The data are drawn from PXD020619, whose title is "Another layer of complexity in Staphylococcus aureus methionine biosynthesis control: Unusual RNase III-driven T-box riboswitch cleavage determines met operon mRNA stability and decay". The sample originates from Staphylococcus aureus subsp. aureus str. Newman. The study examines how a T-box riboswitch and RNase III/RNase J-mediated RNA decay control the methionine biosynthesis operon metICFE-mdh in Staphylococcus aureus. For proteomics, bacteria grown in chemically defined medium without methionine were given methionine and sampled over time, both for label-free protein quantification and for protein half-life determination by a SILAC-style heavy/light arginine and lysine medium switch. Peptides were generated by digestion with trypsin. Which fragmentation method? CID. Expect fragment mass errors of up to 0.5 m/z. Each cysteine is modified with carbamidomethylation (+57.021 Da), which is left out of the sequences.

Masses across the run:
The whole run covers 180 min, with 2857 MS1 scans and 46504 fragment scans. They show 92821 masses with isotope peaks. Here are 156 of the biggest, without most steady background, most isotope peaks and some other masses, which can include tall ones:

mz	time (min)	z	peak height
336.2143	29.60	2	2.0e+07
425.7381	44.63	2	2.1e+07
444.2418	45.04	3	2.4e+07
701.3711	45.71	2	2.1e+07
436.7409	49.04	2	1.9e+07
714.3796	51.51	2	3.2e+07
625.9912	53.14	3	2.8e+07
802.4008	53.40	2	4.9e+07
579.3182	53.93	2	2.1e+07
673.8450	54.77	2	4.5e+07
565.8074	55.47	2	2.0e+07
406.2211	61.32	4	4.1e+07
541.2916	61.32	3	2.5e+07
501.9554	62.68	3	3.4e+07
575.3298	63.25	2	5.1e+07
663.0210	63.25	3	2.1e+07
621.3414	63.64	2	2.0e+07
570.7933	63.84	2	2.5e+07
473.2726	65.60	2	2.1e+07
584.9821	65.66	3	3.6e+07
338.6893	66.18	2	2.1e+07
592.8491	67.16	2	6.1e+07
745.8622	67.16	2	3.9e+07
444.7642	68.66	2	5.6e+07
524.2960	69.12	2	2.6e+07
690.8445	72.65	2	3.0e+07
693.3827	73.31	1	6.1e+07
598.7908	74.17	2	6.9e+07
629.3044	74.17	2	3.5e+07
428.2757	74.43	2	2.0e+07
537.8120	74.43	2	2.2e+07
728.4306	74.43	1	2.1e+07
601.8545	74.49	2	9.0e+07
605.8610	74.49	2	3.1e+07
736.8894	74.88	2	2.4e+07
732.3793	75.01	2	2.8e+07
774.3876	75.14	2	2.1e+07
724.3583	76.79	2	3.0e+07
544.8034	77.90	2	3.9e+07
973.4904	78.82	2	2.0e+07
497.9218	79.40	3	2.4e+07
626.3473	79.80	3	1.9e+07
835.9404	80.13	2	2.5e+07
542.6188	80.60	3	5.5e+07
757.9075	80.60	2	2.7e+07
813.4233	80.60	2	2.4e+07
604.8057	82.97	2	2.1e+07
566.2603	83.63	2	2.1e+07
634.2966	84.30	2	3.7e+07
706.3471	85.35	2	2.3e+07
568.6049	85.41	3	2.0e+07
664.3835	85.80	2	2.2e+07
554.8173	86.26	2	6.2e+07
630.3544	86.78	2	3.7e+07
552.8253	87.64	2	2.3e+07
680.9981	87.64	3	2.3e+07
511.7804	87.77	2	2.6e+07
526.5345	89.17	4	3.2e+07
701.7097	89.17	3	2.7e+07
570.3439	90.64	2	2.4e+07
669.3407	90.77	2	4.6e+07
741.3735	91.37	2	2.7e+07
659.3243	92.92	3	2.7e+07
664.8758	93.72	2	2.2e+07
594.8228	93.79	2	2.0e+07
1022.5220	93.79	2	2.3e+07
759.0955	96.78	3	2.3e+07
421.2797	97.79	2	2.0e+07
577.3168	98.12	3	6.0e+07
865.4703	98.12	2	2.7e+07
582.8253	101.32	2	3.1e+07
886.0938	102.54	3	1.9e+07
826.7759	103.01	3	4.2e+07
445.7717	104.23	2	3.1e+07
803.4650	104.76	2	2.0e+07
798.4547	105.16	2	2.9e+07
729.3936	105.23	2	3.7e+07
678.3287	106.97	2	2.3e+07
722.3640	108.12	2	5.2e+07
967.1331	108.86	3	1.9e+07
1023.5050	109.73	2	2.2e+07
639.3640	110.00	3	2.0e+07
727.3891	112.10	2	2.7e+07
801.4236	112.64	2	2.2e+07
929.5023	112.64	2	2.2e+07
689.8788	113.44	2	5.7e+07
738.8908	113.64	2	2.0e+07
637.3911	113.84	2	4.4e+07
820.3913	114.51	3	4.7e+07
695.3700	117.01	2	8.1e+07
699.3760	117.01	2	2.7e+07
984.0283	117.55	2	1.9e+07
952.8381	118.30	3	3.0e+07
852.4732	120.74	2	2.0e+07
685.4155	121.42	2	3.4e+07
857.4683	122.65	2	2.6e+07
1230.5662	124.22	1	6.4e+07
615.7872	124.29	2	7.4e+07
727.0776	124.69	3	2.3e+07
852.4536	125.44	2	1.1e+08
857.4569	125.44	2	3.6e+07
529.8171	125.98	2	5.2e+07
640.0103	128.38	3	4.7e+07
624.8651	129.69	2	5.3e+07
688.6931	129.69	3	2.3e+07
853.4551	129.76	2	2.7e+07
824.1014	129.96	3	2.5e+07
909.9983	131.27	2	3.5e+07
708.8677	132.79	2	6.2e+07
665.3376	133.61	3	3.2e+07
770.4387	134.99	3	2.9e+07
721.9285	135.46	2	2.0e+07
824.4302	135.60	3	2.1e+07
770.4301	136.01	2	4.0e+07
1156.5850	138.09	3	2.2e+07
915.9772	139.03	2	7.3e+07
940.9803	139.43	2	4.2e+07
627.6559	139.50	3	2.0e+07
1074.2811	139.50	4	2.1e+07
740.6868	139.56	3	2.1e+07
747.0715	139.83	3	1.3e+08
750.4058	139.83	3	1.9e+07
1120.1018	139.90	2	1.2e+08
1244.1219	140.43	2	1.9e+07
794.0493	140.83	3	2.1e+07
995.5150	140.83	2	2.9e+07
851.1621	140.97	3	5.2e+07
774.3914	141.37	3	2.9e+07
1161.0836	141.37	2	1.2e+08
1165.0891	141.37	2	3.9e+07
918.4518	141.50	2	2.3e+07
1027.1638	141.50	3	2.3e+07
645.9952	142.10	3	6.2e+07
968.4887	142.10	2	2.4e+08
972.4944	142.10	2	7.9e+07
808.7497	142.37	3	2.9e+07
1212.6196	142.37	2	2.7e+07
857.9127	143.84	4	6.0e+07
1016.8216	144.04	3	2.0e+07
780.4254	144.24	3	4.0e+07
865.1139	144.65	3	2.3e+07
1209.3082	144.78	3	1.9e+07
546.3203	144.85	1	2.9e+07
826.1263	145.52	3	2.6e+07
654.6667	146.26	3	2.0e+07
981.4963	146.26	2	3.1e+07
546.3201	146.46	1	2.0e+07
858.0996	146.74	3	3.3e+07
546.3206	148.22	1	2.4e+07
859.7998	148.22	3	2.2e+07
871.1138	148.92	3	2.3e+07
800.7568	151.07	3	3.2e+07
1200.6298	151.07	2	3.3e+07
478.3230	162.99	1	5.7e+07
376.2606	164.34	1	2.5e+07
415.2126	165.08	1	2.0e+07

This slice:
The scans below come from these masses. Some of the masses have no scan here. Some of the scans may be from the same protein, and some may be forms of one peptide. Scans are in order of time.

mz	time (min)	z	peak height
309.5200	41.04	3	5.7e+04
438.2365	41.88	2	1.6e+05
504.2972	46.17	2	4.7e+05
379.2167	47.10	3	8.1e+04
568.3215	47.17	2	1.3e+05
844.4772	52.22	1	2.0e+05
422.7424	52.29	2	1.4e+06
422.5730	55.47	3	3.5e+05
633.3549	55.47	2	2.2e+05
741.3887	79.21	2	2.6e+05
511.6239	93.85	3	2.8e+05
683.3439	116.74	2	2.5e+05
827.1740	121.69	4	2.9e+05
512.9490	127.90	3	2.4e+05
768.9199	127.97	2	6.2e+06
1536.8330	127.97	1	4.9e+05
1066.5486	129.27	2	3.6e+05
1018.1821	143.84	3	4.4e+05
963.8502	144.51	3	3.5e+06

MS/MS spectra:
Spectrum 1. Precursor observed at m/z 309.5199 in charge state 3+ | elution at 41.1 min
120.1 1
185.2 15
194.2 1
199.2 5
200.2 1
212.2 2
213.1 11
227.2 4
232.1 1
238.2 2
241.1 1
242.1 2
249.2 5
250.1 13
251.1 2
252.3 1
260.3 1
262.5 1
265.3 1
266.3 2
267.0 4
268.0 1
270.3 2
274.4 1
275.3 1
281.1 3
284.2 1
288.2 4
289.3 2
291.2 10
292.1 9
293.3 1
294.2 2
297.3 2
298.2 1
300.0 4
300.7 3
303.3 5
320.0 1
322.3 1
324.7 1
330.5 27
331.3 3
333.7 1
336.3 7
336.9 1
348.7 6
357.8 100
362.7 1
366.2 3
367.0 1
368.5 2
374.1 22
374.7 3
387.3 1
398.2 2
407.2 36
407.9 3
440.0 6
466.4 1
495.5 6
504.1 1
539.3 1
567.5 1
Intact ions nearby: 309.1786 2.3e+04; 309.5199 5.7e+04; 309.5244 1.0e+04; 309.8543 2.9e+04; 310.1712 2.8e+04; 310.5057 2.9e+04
Peaks accounted for:
y2	303.3
y5++	357.8
y6++	407.2
b2	213.1
a2	185.2
ID: LVFTYRK (0.95)

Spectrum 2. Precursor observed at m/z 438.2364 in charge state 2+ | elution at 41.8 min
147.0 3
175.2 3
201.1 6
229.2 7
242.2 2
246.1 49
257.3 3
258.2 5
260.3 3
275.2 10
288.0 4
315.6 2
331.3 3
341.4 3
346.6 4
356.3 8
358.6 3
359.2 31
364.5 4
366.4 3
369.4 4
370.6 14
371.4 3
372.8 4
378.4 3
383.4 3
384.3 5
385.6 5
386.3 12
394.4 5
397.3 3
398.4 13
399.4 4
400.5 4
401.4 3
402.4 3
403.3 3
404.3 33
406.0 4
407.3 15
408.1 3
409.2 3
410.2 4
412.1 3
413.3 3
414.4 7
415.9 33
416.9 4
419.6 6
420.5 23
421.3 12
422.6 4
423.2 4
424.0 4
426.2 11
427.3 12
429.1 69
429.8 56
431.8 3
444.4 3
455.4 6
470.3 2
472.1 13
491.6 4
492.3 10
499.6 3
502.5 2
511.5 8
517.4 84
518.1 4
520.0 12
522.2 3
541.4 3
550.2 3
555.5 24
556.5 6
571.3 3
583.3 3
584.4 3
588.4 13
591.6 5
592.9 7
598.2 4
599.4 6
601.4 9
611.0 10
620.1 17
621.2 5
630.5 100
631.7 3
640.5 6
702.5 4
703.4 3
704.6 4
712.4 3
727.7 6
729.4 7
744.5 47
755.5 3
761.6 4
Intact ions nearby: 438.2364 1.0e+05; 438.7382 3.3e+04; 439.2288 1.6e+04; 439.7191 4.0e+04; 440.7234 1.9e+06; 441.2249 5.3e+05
Peaks accounted for:
y2	275.2
y3	404.3
y4	517.4
y5	630.5
y6	744.5
b2	246.1
b3	359.2
b5	601.4
b6	729.4
y2-NH3	258.2
y3-H2O	386.3
b2-NH3	229.2
b6-NH3	712.4
a3	331.3
precursor-H2O++	429.1
y5 M+1	631.7
ID: MNIIEQK (0.99)

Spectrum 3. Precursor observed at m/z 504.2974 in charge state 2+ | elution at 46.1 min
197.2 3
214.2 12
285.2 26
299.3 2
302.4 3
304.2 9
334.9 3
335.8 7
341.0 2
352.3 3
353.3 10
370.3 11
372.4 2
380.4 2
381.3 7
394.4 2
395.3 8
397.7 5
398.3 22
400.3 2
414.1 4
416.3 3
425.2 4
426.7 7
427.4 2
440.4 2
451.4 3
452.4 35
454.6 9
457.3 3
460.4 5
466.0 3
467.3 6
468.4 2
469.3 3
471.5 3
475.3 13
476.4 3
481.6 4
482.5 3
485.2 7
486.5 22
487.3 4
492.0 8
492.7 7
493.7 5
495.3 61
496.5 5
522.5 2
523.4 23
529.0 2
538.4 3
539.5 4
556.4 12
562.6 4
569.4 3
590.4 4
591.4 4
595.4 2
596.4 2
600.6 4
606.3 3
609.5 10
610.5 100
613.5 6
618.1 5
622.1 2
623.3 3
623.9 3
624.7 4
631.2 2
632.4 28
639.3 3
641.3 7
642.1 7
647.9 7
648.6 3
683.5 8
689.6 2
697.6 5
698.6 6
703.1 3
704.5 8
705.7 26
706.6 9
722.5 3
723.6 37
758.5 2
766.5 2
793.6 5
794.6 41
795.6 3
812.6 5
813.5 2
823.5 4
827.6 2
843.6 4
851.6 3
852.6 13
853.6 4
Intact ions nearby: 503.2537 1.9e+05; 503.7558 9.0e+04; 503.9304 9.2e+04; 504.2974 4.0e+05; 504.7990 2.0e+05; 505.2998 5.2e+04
Peaks accounted for:
y3	395.3
y4	452.4
y5	523.4
y6	610.5
y7	723.6
y8	794.6
b2	214.2
b3	285.2
b4	398.3
b6	556.4
b7	613.5
b9	823.5
y7-H2O++	353.3
b2-NH3	197.2
b4-NH3	381.3
b6-H2O	538.4
b7-H2O	595.4
a4	370.3
precursor-H2O++	495.3
y8 M+1	795.6
ID: VNAISAGPIR[+10.0083] (0.99)

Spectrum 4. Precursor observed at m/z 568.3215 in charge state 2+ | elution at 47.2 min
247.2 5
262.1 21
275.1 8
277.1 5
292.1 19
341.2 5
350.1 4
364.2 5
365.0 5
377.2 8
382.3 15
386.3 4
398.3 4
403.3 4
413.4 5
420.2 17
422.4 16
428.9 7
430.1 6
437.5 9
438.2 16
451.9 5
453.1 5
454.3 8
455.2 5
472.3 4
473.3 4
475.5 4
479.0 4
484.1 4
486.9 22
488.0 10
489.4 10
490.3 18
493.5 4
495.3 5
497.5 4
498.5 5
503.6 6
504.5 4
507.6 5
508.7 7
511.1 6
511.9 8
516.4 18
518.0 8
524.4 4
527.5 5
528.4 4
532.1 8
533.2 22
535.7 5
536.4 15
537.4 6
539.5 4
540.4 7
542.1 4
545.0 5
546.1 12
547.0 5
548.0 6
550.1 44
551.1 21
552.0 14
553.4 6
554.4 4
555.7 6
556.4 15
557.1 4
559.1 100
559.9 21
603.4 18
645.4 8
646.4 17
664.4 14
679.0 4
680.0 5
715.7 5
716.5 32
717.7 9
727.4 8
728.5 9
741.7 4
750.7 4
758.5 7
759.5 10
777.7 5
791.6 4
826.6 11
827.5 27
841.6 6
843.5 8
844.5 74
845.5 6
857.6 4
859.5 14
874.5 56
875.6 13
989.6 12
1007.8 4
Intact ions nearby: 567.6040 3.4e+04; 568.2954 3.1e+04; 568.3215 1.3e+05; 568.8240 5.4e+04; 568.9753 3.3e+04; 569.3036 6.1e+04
Peaks accounted for:
y2	262.1
y3	377.2
y4	490.3
y5	603.4
y6	716.5
y7	844.5
y8++	486.9
b2	292.1
b3	420.2
b4	533.2
b5	646.4
b6	759.5
b7	874.5
b8	989.6
y4-H2O	472.3
y7-NH3	827.5
b2-NH3	275.1
b4-NH3	516.4
b7-NH3	857.6
precursor-H2O++	559.1
y6 M+1	717.7
y7 M+1	845.5
b7 M+1	875.6
ID: YKQLILDDK (0.99)

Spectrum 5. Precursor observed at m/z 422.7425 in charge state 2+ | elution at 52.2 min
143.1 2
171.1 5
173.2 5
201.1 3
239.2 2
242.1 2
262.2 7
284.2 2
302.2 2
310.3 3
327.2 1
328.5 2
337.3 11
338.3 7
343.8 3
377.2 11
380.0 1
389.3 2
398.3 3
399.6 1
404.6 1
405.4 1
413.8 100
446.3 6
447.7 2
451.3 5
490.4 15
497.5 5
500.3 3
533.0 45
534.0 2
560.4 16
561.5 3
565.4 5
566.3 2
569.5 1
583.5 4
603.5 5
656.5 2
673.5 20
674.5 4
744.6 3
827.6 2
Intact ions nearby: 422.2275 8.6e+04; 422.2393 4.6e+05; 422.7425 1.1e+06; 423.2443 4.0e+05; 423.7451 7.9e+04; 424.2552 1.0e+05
Compared with scan 4, the neutral mass is about 291.16 Da lighter. Recurring here: scan 4's y2, y3, y4 and y5. Moved by the same mass: that scan's b4 to 242.1 (b2 here), b7 to 583.5 (b5 here).
Peaks accounted for:
y2	262.2
y3	377.2
y4	490.4
y5	603.5
y5++	302.2
b2	242.1
b5	583.5
b3-H2O	337.3
b4-NH3	451.3
b5-H2O	565.4
precursor-H2O++	413.8
ID: QLILDDK (0.95)

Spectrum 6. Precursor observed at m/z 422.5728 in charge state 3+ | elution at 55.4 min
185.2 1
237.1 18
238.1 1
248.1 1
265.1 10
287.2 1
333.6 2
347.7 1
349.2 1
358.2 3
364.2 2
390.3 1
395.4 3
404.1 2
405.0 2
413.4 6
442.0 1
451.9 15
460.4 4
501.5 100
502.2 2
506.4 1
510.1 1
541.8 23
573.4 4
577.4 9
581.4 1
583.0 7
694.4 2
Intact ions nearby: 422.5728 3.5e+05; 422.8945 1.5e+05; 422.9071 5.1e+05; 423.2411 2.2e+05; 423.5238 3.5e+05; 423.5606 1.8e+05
Peaks accounted for:
y7++	395.4
y8++	451.9
y9++	501.5
y10++	583.0
b2	265.1
a2	237.1
ID: TYVIMGIANKR (0.90)

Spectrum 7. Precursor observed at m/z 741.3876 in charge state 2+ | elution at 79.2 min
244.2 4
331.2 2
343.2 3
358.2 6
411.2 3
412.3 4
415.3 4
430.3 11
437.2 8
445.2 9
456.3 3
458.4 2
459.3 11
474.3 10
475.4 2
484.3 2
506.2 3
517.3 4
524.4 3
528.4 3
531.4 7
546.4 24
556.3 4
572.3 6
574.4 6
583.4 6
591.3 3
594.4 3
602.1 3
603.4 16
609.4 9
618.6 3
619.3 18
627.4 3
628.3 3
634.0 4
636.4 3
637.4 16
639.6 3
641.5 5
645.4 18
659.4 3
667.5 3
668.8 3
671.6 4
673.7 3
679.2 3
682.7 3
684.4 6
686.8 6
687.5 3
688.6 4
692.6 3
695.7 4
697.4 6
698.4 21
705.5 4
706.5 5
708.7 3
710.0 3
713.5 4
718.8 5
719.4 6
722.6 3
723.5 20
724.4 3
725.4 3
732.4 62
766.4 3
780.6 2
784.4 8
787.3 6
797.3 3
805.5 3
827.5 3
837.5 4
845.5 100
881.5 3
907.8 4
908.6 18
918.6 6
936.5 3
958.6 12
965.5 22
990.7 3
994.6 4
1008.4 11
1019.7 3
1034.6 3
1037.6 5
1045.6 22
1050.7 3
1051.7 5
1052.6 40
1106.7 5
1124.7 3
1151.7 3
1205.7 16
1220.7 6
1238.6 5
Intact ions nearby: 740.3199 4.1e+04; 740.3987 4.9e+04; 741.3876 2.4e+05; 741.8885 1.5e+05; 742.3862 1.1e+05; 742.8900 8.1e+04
Peaks accounted for:
y2	244.2
y3	358.2
y4	445.2
y5	546.4
y6	645.4
y8	845.5
y9	958.6
y10	1045.6
y11	1205.7
y11++	603.4
b3	437.2
b4	524.4
b5	637.4
b7	837.5
b8	936.5
b9	1037.6
b10	1124.7
b11	1238.6
y5-H2O	528.4
y6-H2O	627.4
y6-NH3	628.3
y8-H2O	827.5
b4-H2O	506.2
b5-H2O	619.3
b11-H2O	1220.7
a5	609.4
ID: YLCSIISVTSNPK (0.99)

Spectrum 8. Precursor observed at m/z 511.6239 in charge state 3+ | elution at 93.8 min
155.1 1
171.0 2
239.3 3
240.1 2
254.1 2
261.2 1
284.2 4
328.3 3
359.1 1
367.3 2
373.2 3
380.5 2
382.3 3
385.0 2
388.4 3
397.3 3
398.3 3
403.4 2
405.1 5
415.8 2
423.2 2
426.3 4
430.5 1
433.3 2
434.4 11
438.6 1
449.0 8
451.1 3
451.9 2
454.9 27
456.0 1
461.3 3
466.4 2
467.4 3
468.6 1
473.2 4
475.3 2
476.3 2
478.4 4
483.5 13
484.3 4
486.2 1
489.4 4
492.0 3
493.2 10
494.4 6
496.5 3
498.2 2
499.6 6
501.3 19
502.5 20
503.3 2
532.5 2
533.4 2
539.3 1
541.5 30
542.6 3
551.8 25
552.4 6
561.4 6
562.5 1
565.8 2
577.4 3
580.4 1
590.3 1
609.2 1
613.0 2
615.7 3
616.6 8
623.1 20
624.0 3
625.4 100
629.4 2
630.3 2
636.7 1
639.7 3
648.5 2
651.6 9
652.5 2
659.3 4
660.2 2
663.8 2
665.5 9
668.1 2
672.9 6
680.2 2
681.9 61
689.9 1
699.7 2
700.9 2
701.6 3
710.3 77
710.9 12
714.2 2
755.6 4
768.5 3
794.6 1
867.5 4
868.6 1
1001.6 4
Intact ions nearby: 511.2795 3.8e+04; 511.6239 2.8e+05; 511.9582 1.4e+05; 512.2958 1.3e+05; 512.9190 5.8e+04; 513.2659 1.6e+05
Peaks accounted for:
y3	405.1
y8	1001.6
y9++	551.8
y10++	625.4
y11++	681.9
y11+++	454.9
y12++	710.3
b2	171.0
b3	284.2
b5	532.5
b6	629.4
ID: LGIFTPELEQLHK[+8.0142] (0.99)

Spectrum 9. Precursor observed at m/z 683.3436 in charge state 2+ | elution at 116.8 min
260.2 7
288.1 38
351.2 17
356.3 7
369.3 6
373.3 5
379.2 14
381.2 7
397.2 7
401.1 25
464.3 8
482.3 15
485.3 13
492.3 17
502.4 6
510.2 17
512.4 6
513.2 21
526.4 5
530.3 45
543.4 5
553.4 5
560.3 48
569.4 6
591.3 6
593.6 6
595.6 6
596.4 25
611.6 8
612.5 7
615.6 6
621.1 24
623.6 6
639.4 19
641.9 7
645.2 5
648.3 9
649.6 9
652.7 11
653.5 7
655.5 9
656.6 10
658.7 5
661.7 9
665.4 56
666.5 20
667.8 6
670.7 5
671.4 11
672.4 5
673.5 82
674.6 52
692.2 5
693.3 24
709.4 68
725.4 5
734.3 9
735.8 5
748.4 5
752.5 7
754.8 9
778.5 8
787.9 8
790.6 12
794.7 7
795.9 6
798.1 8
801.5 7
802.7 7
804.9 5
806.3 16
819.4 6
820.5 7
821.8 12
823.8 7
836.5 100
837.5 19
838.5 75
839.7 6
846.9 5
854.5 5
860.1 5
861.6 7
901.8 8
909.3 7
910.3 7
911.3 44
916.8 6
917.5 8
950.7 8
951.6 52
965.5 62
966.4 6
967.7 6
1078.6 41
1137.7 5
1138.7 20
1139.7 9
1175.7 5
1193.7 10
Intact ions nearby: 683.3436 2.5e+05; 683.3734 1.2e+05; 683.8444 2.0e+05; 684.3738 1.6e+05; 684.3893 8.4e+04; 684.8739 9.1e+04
Peaks accounted for:
y5	560.3
y6	673.5
y7	836.5
y8	965.5
y9	1078.6
b2	288.1
b3	401.1
b4	530.3
b5	693.3
y7-NH3	819.4
y10-NH3	1175.7
b4-NH3	513.2
a2	260.2
a3	373.3
a6	778.5
y7 M+1	837.5
y8 M+1	966.4
ID: [+26.0157]-FNLEYINNNAK (0.85)

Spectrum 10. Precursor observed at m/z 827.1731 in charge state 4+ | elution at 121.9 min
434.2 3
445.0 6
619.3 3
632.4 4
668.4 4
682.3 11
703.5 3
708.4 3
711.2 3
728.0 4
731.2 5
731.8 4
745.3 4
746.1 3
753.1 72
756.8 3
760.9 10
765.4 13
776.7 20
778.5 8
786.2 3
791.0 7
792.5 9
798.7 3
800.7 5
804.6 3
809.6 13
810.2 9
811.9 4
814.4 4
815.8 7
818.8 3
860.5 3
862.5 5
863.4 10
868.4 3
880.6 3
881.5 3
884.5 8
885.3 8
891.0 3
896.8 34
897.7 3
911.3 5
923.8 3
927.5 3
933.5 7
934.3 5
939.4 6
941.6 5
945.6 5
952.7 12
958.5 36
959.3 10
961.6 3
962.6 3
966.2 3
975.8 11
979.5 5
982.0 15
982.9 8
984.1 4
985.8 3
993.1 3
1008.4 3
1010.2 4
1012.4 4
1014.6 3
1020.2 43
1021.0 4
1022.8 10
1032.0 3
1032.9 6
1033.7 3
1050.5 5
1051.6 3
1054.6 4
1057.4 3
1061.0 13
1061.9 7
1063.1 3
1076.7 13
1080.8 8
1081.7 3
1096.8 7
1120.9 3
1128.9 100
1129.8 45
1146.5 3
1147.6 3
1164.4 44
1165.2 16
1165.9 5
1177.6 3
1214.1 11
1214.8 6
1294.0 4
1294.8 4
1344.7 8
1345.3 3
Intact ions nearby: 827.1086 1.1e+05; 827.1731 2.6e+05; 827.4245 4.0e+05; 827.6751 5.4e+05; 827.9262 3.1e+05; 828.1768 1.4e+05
Peaks accounted for:
y6	632.4
y8	860.5
y18++	1022.8
y18+++	682.3
y20++	1128.9
y20+++	753.1
y21++	1164.4
y21+++	776.7
y22++	1214.1
y22+++	809.6
y24++	1344.7
y24+++	896.8
y26+++	958.5
y27+++	982.0
y28+++	1020.2
b4	434.2
b6	619.3
b9	979.5
b10	1050.5
b11	1147.6
b8-NH3	863.4
b10 M+1	1051.6
ID: FTNAGQTCVAPDYILVHESVKDDLITALSK (0.99)

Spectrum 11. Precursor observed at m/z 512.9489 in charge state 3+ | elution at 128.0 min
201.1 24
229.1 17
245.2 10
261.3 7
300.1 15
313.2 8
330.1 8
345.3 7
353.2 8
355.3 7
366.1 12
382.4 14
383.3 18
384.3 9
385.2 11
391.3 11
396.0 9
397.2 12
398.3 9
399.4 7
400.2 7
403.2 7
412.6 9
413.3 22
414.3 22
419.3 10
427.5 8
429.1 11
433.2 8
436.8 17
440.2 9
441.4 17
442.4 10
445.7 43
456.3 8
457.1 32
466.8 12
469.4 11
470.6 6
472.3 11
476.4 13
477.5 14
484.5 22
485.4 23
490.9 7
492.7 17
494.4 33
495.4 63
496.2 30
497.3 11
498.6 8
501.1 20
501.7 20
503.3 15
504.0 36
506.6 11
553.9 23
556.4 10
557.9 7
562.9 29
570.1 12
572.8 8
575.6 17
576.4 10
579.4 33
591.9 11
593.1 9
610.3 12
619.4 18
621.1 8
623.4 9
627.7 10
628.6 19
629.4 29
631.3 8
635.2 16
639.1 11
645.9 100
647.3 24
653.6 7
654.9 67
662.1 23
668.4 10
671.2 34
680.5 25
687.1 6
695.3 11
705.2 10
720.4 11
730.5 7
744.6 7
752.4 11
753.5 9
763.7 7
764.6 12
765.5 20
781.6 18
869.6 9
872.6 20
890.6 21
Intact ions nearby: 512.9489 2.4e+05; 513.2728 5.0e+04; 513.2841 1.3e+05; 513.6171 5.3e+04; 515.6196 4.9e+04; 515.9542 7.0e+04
Peaks accounted for:
y5	579.4
y6	680.5
y8	890.6
y8++	445.7
y10++	562.9
y12++	654.9
b4	413.3
b6	647.3
b7	744.6
b6-H2O	629.4
b13-H2O++	687.1
y11++ or a6	619.4
ID: DIAIYAPLTGEFVK (0.99)

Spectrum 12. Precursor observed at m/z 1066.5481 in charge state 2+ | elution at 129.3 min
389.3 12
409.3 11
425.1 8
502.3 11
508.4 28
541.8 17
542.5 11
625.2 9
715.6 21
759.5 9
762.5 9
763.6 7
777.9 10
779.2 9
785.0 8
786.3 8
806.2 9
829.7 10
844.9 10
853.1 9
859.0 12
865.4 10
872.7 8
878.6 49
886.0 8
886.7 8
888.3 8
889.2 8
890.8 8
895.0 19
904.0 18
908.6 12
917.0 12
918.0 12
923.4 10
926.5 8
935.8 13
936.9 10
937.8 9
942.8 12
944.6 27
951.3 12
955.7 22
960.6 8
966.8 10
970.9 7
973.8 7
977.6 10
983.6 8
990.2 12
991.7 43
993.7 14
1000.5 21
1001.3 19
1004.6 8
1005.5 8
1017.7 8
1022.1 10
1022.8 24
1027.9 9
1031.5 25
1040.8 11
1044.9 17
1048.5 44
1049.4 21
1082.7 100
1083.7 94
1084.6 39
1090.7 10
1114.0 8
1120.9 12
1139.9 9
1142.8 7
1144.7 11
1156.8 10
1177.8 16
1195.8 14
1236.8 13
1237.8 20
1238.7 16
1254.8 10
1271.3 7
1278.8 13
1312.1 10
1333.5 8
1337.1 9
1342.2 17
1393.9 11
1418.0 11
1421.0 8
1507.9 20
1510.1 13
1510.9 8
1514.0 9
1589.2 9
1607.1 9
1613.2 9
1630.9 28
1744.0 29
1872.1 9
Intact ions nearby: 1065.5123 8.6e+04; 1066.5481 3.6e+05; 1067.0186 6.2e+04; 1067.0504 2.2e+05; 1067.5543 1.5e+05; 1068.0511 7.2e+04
Peaks accounted for:
y3	389.3
y4	502.3
y6	715.6
y7	878.6
y8	991.7
y9	1120.9
y10	1177.8
y11	1278.8
y12	1393.9
y13	1507.9
y14	1607.1
y17++	960.6
b9	955.7
b12	1254.8
b13	1418.0
b15	1630.9
b16	1744.0
y8-H2O	973.8
b4-H2O	409.3
b5-H2O	508.4
b12-H2O	1236.8
b12-NH3	1237.8
b14-H2O	1514.0
b12-NH3 M+1	1238.7
ID: [+26.0157]-ADITVVNDTGELYNVINQK (0.80)

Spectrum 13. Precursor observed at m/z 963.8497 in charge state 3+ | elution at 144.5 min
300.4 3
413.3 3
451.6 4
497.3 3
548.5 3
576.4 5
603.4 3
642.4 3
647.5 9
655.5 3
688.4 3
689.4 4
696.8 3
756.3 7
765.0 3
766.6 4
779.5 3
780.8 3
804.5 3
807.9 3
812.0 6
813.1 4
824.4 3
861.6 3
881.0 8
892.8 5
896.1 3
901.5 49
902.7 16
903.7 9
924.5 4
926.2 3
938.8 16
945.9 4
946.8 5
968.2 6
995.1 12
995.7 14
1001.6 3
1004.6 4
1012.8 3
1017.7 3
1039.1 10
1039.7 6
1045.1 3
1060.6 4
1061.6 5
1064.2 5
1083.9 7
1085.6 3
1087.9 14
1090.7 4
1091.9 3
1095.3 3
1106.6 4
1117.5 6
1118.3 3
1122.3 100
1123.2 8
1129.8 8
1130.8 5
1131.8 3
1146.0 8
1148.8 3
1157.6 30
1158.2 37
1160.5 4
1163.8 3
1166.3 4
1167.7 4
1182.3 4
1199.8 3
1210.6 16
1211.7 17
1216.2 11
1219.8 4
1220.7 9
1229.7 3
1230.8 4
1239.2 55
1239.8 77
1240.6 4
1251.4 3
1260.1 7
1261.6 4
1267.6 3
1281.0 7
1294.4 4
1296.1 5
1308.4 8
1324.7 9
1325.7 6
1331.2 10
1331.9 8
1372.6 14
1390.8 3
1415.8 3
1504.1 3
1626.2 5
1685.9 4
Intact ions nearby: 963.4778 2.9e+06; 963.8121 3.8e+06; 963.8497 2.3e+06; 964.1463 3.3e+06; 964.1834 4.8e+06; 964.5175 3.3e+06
Against scan 11, this peptide measures about 1352.70 Da heavier. The peaks in common include scan 11's b4 and b6. Shifted by that mass, divided by the ion's charge: that scan's y8++ to 1122.3 (y20++ here), y10++ to 1239.2 (y22++ here), y12++ to 1331.2 (y24++ here).
Peaks accounted for:
y6	689.4
y7	804.5
y8	901.5
y10	1129.8
y20++	1122.3
y21++	1157.6
y22++	1239.2
y24++	1331.2
b3	300.4
b4	413.3
b5	576.4
b6	647.5
b13	1390.8
b16++	881.0
b17++	938.8
b18++	995.1
b24++	1308.4
b25++	1372.6
y10 M+1	1130.8
ID: DIAIYAPLTGEFVKIEDIPDPVFAQK (0.99)

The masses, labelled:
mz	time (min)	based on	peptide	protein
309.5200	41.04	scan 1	LVFTYRK	Enoyl-[acyl-carrier-protein] reductase [NADPH] (A0A0H3K7V7)
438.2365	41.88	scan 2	MNIIEQK	Aldehyde dehydrogenase (A0A0H3KDU5)
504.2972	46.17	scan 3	VNAISAGPIR[+10.0083]	Enoyl-[acyl-carrier-protein] reductase [NADPH] (A0A0H3K7V7)
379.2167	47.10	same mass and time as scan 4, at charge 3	YKQLILDDK	SAV0387
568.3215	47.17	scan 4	YKQLILDDK	SAV0387
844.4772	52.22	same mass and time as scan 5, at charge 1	QLILDDK	SAV0387
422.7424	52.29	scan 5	QLILDDK	SAV0387
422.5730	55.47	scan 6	TYVIMGIANKR	Enoyl-[acyl-carrier-protein] reductase [NADPH] (A0A0H3K7V7)
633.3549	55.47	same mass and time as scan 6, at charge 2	TYVIMGIANKR	Enoyl-[acyl-carrier-protein] reductase [NADPH] (A0A0H3K7V7)
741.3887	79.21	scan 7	YLCSIISVTSNPK	glk
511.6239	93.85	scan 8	LGIFTPELEQLHK[+8.0142]	glk
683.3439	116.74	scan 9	[+26.0157]-FNLEYINNNAK	crr
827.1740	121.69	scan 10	FTNAGQTCVAPDYILVHESVKDDLITALSK	Aldehyde dehydrogenase (A0A0H3KDU5)
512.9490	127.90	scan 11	DIAIYAPLTGEFVK	crr
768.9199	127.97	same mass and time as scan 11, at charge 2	DIAIYAPLTGEFVK	crr
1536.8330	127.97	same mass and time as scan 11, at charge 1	DIAIYAPLTGEFVK	crr
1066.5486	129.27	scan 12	[+26.0157]-ADITVVNDTGELYNVINQK (uncertain)	SAV0387, if the peptide is right
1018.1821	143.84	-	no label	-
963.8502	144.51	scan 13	DIAIYAPLTGEFVKIEDIPDPVFAQK	crr

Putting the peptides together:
- Scans 1, 3 and 6: 3 peptides of Enoyl-[acyl-carrier-protein] reductase [NADPH] (NWMN_0881, A0A0H3K7V7). These scans cover residues 8-18, 35-41 and 185-194 of its 256 residues.
- Scans 2 and 10: 2 peptides of Aldehyde dehydrogenase (NWMN_1858, A0A0H3KDU5). These scans cover residues 1-7 and 237-266 of its 459 residues.
- Scans 4 and 5: 2 peptides of UPF0355 protein SAV0387 (SAV0387, Q99WJ2). These scans cover residues 88-96 of its 135 residues. Scan 12 may belong here too.
- Scans 7 and 8: 2 peptides of Glucokinase (glk, A0A0H3K8S3). These scans cover residues 17-29 and 250-262 of its 328 residues.
- Scans 9, 11 and 13: 3 peptides of PTS system glucose-specific EIIA component (crr, Q93P61). These scans cover residues 15-40 and 118-128 of its 166 residues.